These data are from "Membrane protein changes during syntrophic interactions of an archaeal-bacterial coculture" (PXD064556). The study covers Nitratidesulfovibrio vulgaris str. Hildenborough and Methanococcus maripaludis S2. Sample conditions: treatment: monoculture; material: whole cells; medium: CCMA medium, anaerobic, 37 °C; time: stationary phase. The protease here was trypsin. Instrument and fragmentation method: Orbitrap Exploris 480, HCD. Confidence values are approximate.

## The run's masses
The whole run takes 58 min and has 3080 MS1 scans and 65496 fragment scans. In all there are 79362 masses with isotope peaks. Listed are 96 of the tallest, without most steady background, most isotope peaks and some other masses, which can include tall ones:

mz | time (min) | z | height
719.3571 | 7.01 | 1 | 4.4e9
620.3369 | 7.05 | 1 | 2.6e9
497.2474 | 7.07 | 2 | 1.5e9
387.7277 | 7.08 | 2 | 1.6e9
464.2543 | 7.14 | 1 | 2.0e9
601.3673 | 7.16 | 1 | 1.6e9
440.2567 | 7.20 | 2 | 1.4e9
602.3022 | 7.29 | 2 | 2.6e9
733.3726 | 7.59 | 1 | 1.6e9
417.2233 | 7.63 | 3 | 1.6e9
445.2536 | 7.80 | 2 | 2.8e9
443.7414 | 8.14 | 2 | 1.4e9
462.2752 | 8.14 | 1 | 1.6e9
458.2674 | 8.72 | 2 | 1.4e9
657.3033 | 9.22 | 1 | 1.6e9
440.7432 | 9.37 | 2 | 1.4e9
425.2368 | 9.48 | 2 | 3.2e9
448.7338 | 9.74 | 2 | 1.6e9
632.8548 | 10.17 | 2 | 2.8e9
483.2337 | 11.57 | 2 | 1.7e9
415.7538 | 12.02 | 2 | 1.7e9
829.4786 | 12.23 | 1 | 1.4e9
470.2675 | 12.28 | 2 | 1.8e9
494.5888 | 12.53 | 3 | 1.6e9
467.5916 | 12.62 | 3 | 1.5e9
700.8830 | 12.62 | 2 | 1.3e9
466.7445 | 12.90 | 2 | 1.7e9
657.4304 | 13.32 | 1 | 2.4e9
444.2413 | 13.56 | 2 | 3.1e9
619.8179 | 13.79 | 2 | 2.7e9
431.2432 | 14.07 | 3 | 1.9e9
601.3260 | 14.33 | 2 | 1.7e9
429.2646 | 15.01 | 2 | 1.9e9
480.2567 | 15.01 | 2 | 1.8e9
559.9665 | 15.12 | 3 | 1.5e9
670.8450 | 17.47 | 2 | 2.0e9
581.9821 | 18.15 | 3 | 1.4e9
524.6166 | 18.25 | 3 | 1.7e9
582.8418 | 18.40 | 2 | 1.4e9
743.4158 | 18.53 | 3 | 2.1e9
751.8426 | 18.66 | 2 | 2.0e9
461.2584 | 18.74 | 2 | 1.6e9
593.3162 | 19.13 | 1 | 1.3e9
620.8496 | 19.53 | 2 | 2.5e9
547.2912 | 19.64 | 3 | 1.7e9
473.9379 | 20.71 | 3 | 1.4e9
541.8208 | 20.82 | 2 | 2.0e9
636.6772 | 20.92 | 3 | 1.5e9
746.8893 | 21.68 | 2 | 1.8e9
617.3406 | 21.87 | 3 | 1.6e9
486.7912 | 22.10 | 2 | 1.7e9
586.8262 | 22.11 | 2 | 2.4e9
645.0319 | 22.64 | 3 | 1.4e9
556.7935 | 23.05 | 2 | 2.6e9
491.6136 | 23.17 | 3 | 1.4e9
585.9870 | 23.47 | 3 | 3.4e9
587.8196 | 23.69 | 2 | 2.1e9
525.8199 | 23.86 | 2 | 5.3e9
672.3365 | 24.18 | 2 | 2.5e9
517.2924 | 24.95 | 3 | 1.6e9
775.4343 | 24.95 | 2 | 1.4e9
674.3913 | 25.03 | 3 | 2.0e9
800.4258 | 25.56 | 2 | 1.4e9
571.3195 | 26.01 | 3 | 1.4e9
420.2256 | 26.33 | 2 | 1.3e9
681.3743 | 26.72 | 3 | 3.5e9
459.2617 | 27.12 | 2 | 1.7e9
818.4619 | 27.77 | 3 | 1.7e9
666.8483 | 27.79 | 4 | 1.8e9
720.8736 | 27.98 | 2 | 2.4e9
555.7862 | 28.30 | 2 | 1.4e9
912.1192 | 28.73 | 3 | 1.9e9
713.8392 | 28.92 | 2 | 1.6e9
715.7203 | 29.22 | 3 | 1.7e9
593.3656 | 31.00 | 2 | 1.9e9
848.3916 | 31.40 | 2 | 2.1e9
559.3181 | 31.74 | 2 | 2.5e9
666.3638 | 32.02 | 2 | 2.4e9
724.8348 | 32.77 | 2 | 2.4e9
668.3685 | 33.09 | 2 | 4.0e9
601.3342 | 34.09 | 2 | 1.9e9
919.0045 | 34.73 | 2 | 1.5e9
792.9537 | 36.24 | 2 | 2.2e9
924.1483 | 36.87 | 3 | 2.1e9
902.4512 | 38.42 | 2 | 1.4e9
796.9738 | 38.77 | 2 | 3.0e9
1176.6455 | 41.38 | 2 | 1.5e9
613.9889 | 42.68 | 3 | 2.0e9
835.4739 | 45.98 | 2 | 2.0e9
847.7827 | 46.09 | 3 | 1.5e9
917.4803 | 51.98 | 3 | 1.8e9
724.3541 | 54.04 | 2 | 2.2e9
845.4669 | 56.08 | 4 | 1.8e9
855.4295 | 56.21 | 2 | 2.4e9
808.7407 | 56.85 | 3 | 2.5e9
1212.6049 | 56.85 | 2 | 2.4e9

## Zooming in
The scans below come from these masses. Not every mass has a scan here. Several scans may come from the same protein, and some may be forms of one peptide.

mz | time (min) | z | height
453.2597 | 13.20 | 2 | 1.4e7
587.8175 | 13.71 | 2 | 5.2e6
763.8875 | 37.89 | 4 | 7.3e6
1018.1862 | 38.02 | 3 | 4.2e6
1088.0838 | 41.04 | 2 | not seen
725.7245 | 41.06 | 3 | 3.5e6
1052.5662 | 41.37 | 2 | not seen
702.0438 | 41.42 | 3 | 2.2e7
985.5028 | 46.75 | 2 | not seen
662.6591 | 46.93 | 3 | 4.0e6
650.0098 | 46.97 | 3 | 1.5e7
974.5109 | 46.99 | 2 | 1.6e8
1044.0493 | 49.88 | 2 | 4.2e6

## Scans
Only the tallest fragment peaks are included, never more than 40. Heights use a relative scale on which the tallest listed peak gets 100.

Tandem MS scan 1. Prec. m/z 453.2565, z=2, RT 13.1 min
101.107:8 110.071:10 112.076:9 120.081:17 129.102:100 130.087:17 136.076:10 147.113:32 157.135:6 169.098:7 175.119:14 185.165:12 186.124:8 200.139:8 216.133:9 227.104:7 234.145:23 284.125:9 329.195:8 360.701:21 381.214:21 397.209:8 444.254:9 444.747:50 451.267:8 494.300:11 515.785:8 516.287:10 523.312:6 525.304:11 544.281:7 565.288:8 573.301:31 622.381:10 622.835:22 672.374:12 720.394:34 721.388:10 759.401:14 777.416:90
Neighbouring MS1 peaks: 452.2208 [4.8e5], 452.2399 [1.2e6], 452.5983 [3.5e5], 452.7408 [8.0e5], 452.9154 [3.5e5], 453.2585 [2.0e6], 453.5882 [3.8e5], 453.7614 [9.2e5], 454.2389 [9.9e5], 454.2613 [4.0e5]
Fragment ions:
- 147.113: y1
- 234.145: y2
- 381.214: y3
- 494.300: y4
- 720.394: y6
- 360.701: y6++
- 777.416: y7
- 186.124: b2
- 525.304: b5
- 672.374: b6
- 759.401: b7
- 129.102: y1-H2O
- 130.087: y1-NH3
- 216.133: y2-H2O
- 169.098: b2-NH3
- 101.107: a1
- 444.254: p-H2O++
- 444.747: p-NH3++
- 227.104: internal-PE
- 284.125: internal-GPE
- 397.209: internal-GPEI
- 120.081: imm. F
Putative peptide: KGPEIFSK - 90%

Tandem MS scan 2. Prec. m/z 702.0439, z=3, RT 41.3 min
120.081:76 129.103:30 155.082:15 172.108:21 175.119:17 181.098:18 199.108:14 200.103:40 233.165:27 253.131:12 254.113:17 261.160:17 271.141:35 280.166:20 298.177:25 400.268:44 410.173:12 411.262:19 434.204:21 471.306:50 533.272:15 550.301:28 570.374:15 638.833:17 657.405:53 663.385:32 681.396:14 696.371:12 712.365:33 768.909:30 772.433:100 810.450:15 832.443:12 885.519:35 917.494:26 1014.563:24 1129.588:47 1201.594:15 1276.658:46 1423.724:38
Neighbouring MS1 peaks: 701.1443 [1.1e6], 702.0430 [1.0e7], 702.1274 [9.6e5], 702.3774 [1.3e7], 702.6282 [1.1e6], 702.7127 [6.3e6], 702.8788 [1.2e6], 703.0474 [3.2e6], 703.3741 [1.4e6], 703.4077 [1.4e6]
Fragment ions:
- 175.119: y1
- 400.268: y3
- 471.306: y4
- 570.374: y5
- 657.405: y6
- 772.433: y7
- 885.519: y8
- 1014.563: y9
- 1129.588: y10
- 1276.658: y11
- 638.833: y11++
- 1423.724: y12
- 712.365: y12++
- 768.909: y13++
- 917.494: y16++
- 200.103: b2
- 271.141: b3
- 681.396: b7
- 253.131: b3-H2O
- 254.113: b3-NH3
- 550.301: b6-H2O
- 663.385: b7-H2O
- 810.450: b8-H2O
- 1201.594: b11-H2O
- 172.108: a2
- 696.371: p-NH3+++
- 181.098: internal-PT-H2O
- 199.108: internal-PT
- 233.165: internal-IF-CO
- 261.160: internal-IF
- 280.166: internal-PTV-H2O
- 298.177: internal-PTV
- 410.173: internal-FFD
- 411.262: internal-PTVI
- 120.081: imm. F
Putative peptide: QAAPTVIFFDEIDSVAPKR - 99%

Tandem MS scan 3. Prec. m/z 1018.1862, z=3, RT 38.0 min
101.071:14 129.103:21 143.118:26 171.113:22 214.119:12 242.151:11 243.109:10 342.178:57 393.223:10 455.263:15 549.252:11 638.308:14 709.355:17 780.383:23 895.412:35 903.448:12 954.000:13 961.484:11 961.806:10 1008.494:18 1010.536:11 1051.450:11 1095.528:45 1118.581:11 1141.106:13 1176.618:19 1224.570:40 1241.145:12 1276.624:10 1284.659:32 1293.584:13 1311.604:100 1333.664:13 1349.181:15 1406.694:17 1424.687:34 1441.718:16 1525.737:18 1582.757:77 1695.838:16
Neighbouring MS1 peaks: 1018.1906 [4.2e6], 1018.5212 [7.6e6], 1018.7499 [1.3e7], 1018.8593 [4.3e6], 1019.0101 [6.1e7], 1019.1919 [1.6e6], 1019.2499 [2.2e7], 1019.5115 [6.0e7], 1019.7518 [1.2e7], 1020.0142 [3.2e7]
Fragment ions:
- 549.252: y5
- 954.000: y17++
- 1010.536: y18++
- 1141.106: y20++
- 1176.618: y21++
- 1241.145: y22++
- 1284.659: y23++
- 1349.181: y24++
- 1441.718: y26++
- 961.484: y26+++
- 171.113: b2
- 242.151: b3
- 129.103: y1-H2O
- 143.118: a2
Putative peptide: AVANESEANFISVKGPEIFSKWVGESEK - 90%
Probably mixed in: VNQIGTLSESIDAANMAFR [z=2] - b2 214.119, b3 342.178, y3 393.223, b4 455.263, y5 638.308, y7 780.383, y8 895.412, y9 1008.494, y10 1095.528, y11 1224.570, y12 1311.604, y13 1424.687, y14 1525.737, y15 1582.757, y16 1695.838

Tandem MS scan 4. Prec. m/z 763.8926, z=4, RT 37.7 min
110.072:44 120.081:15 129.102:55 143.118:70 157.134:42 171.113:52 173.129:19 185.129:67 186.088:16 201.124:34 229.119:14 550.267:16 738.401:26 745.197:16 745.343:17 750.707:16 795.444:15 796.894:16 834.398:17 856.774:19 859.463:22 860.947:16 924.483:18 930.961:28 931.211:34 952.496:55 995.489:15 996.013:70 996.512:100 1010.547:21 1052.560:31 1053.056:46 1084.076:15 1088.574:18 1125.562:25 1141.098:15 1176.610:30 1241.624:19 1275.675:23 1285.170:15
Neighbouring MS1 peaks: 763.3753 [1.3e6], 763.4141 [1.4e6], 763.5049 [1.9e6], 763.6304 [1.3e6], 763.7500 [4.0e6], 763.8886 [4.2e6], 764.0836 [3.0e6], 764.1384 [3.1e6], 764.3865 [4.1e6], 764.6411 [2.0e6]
The same neutral mass as scan 3, at another charge and at about the same time. Recurring here: scan 3's b2, y18++, y20++ and y21++.
Fragment ions:
- 834.398: y7
- 796.894: y14++
- 860.947: y15++
- 1010.547: y18++
- 1084.076: y19++
- 1141.098: y20++
- 1176.610: y21++
- 856.774: y23+++
- 171.113: b2
- 129.102: y1-H2O
- 143.118: a2
- 120.081: imm. F
Putative peptide: AVANESEANFISVKGPEIFSKWVGESEK - 90%

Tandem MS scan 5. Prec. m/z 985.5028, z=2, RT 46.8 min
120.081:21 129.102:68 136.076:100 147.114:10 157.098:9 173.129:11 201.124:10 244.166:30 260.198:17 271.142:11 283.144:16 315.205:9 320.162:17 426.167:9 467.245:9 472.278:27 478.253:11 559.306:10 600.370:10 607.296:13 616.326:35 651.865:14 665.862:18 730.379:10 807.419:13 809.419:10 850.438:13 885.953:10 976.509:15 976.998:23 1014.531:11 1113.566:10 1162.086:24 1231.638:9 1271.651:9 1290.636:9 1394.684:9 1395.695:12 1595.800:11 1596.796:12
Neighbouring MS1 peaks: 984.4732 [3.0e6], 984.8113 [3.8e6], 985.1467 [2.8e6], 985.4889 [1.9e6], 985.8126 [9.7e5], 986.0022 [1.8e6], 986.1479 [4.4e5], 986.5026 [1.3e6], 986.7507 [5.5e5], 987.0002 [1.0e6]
Fragment ions:
- 147.114: y1
- 244.166: y2
- 315.205: y3
- 616.326: y6
- 850.438: y15++
- 885.953: y16++
- 271.142: b3
- 129.102: y1-H2O
- 976.509: p-H2O++
- 976.998: p-NH3++
- 120.081: imm. F
Putative peptide: QAAPTVIFFDEIDSVAPK with a sodium ion in place of a proton (+21.982 Da); the site is not settled - 40%

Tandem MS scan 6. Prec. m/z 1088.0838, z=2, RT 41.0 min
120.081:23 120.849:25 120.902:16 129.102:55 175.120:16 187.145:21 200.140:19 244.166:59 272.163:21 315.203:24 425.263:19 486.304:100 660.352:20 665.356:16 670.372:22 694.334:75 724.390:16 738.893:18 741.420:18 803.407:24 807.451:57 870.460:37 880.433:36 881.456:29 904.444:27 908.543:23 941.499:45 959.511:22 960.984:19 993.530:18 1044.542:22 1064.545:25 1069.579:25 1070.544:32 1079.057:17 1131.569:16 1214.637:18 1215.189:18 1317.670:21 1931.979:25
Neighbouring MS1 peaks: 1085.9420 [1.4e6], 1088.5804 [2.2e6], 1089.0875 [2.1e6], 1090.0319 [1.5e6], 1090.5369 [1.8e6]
Fragment ions:
- 244.166: y2
- 315.203: y3
- 908.543: b9
- 1317.670: b12
- 881.456: b16++
- 1931.979: b18
- 129.102: y1-H2O
- 1079.057: p-H2O++
- 120.081: imm. F
Putative peptide: ARQAAPTVIFFDEIDSVAPK - 90%

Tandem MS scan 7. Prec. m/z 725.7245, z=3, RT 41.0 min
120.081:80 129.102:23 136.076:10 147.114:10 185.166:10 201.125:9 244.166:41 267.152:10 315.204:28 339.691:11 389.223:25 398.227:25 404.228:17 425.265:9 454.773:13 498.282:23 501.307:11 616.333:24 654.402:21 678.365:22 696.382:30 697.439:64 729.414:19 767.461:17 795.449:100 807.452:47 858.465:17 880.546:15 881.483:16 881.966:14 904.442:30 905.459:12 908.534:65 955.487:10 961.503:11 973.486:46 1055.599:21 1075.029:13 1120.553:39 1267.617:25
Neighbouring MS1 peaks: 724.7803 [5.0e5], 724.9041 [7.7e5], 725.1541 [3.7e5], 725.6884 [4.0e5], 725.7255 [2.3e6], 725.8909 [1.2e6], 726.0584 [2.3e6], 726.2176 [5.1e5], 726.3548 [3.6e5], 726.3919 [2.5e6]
Same neutral mass as scan 6, at another charge and at about the same time. Recurring here: scan 6's b9, y2 and y3.
Fragment ions:
- 147.114: y1
- 244.166: y2
- 315.204: y3
- 501.307: y5
- 616.333: y6
- 729.414: y7
- 858.465: y8
- 973.486: y9
- 1120.553: y10
- 1267.617: y11
- 498.282: b5
- 696.382: b7
- 795.449: b8
- 398.227: b8++
- 908.534: b9
- 454.773: b9++
- 1055.599: b10
- 129.102: y1-H2O
- 955.487: y9-H2O
- 678.365: b7-H2O
- 339.691: b7-H2O++
- 389.223: b8-H2O++
- 201.125: internal-TV
- 120.081: imm. F
Putative peptide: ARQAAPTVIFFDEIDSVAPK - 99%

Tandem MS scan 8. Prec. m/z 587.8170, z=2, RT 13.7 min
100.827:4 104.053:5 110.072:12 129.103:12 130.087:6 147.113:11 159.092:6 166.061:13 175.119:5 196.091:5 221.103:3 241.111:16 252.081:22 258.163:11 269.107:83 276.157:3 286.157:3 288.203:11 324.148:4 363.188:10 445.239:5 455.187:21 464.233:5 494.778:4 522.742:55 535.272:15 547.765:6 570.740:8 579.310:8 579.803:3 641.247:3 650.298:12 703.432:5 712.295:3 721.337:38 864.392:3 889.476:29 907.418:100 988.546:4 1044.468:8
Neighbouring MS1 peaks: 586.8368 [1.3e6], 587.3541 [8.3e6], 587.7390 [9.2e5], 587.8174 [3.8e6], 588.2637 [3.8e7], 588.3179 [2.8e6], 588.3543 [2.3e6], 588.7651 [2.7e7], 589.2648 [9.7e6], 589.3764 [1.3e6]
Fragment ions:
- 175.119: y1
- 288.203: y2
- 889.476: y8
- 445.239: y8++
- 988.546: y9
- 494.778: y9++
- 286.157: b2
- 258.163: a2
- 579.310: p-NH3++
- 159.092: imm. W
Putative peptide: WVGESEKAIR - 90%
Probably mixed in: MHWADATSEK [z=2] - y1 147.113, b2 269.107, y2 276.157, y3 363.188, b3 455.187, y4 464.233, y5 535.272, b5 641.247, y6 650.298, y7 721.337, y8 907.418

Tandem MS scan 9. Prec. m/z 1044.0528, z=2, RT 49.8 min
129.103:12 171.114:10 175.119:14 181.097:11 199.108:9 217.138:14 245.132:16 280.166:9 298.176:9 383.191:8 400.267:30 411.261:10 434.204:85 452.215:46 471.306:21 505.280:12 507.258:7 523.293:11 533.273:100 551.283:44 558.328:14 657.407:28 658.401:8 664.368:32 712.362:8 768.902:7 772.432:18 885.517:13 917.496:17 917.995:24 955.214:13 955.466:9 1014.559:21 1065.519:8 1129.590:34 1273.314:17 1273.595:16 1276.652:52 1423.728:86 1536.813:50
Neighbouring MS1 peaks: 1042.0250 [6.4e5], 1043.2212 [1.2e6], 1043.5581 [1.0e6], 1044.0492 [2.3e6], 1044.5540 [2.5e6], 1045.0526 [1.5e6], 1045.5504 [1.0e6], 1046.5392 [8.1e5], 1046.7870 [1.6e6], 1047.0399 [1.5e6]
Relative to scan 2, this peptide measures about 17.02 Da lighter. Recurring here: that scan's y8, y9, y10, y11, y12, y12++, y13++ and y16++. Shifted by that mass: scan 2's b7 to 664.368.
Fragment ions:
- 175.119: y1
- 400.267: y3
- 471.306: y4
- 657.407: y6
- 772.432: y7
- 885.517: y8
- 1014.559: y9
- 1129.590: y10
- 1276.652: y11
- 1423.728: y12
- 712.362: y12++
- 1536.813: y13
- 768.902: y13++
- 917.496: y16++
- 452.215: b5
- 551.283: b6
- 664.368: b7
- 434.204: b5-H2O
- 533.273: b6-H2O
- 171.114: internal-VA
- 181.097: internal-PT-H2O
- 199.108: internal-PT
- 280.166: internal-PTV-H2O
- 298.176: internal-PTV
- 411.261: internal-PTVI
- 558.328: internal-PTVIF
- 917.995: y16++ isotope
Putative peptide: (pyro)-QAAPTVIFFDEIDSVAPKR - 99%

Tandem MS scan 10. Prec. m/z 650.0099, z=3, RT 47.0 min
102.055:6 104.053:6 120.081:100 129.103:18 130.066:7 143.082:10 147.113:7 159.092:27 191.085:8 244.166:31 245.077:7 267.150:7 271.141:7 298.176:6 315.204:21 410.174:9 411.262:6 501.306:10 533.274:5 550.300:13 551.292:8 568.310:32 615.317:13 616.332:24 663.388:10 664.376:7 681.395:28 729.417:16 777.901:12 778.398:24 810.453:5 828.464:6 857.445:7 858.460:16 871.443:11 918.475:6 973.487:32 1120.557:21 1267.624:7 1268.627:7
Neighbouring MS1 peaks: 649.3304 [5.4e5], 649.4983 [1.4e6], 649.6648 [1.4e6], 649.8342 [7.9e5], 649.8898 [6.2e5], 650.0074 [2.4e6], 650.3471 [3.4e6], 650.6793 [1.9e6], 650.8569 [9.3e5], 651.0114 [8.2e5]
Against scan 2, the neutral mass is about 156.10 Da lighter. Recurring here: scan 2's b3 and b7. Moved by the same mass: that scan's y3 to 244.166 (y2 here), y4 to 315.204 (y3 here), y6 to 501.306 (y5 here), y7 to 616.332 (y6 here), y8 to 729.417 (y7 here).
Fragment ions:
- 147.113: y1
- 244.166: y2
- 315.204: y3
- 501.306: y5
- 616.332: y6
- 729.417: y7
- 858.460: y8
- 973.487: y9
- 1120.557: y10
- 1267.624: y11
- 271.141: b3
- 568.310: b6
- 681.395: b7
- 828.464: b8
- 129.103: y1-H2O
- 298.176: y3-NH3
- 550.300: b6-H2O
- 663.388: b7-H2O
- 810.453: b8-H2O
- 143.082: internal-AA
- 245.077: internal-DE
- 410.174: internal-FFD
- 411.262: internal-PTVI
- 102.055: imm. E
- 120.081: imm. F
- 1268.627: y11 isotope
Putative peptide: QAAPTVIFFDEIDSVAPK - 99%

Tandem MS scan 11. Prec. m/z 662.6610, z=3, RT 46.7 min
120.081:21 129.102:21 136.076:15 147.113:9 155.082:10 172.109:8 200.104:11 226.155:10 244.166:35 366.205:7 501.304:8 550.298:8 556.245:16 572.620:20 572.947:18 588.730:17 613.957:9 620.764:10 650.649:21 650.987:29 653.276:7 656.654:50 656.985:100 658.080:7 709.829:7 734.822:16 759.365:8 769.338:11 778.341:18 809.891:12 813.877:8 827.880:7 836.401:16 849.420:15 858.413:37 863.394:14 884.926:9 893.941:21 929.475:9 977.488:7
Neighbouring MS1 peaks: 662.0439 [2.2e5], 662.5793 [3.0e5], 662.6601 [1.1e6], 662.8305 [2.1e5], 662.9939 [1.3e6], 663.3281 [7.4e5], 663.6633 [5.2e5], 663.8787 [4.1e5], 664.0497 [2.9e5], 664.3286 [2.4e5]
Fragment ions:
- 147.113: y1
- 244.166: y2
- 501.304: y5
- 709.829: y12++
- 759.365: y13++
- 809.891: y14++
- 858.413: y15++
- 893.941: y16++
- 200.104: b2
- 129.102: y1-H2O
- 226.155: y2-H2O
- 849.420: y15-H2O++
- 884.926: y16-H2O++
- 550.298: b6-H2O
- 172.109: a2
- 656.654: p-H2O+++
- 656.985: p-NH3+++
- 120.081: imm. F
Putative peptide: QAAPTVIFFDEIDSVAPK with a potassium ion in place of a proton (+37.956 Da) (unlocalised) - 40%

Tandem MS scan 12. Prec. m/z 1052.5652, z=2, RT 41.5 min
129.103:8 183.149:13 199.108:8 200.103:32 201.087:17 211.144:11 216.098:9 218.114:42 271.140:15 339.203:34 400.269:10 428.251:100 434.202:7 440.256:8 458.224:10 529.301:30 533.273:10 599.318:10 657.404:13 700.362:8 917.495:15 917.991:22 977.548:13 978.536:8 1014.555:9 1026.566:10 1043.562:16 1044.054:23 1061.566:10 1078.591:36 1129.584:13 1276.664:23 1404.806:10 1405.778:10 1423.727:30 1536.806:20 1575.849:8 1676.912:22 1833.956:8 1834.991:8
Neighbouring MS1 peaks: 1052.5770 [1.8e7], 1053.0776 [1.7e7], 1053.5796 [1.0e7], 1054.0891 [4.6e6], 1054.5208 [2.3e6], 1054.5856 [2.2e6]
The same neutral mass as scan 2, in a different charge state and at about the same time. Shared peaks include that scan's b3, y3, y6, y9, y10, y11, y12 and y16++.
Fragment ions:
- 400.269: y3
- 657.404: y6
- 1014.555: y9
- 1129.584: y10
- 1276.664: y11
- 1423.727: y12
- 1536.806: y13
- 1833.956: y16
- 917.495: y16++
- 200.103: b2
- 271.140: b3
- 1043.562: p-H2O++
- 1044.054: p-NH3++
- 917.991: y16++ isotope
Putative peptide: QAAPTVIFFDEIDSVAPKR - 99%

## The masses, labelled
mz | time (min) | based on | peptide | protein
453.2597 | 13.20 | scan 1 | KGPEIFSK | CDC48 cell division cycle protein family member (Q6M0U2)
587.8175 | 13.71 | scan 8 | WVGESEKAIR | CDC48 cell division cycle protein family member (Q6M0U2)
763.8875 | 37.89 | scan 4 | AVANESEANFISVKGPEIFSKWVGESEK | CDC48 cell division cycle protein family member (Q6M0U2)
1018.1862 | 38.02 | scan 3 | AVANESEANFISVKGPEIFSKWVGESEK | CDC48 cell division cycle protein family member (Q6M0U2)
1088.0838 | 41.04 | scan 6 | ARQAAPTVIFFDEIDSVAPK | CDC48 cell division cycle protein family member (Q6M0U2)
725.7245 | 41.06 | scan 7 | ARQAAPTVIFFDEIDSVAPK | CDC48 cell division cycle protein family member (Q6M0U2)
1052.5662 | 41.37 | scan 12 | QAAPTVIFFDEIDSVAPKR | CDC48 cell division cycle protein family member (Q6M0U2)
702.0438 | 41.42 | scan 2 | QAAPTVIFFDEIDSVAPKR | CDC48 cell division cycle protein family member (Q6M0U2)
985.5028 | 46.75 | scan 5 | QAAPTVIFFDEIDSVAPK plus a sodium ion in place of a proton (+21.982 Da), site not determined (only a guess) | CDC48 cell division cycle protein family member (Q6M0U2), if the peptide is right
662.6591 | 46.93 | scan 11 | QAAPTVIFFDEIDSVAPK with a potassium ion in place of a proton (+37.956 Da) (unlocalised) (only a guess) | CDC48 cell division cycle protein family member (Q6M0U2), if the peptide is right
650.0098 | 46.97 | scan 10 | QAAPTVIFFDEIDSVAPK | CDC48 cell division cycle protein family member (Q6M0U2)
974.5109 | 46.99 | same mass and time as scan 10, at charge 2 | QAAPTVIFFDEIDSVAPK | CDC48 cell division cycle protein family member (Q6M0U2)
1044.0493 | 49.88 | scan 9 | (pyro)-QAAPTVIFFDEIDSVAPKR | CDC48 cell division cycle protein family member (Q6M0U2)

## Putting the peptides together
- Scans 1, 2, 3, 4, 6, 7, 8, 9, 10 and 12: 6 peptides of CDC48 cell division cycle protein family member (MMP0176, Q6M0U2). These scans cover residues 560-590 and 596-616 of its 788 residues. Scans 5 and 11 may belong here too.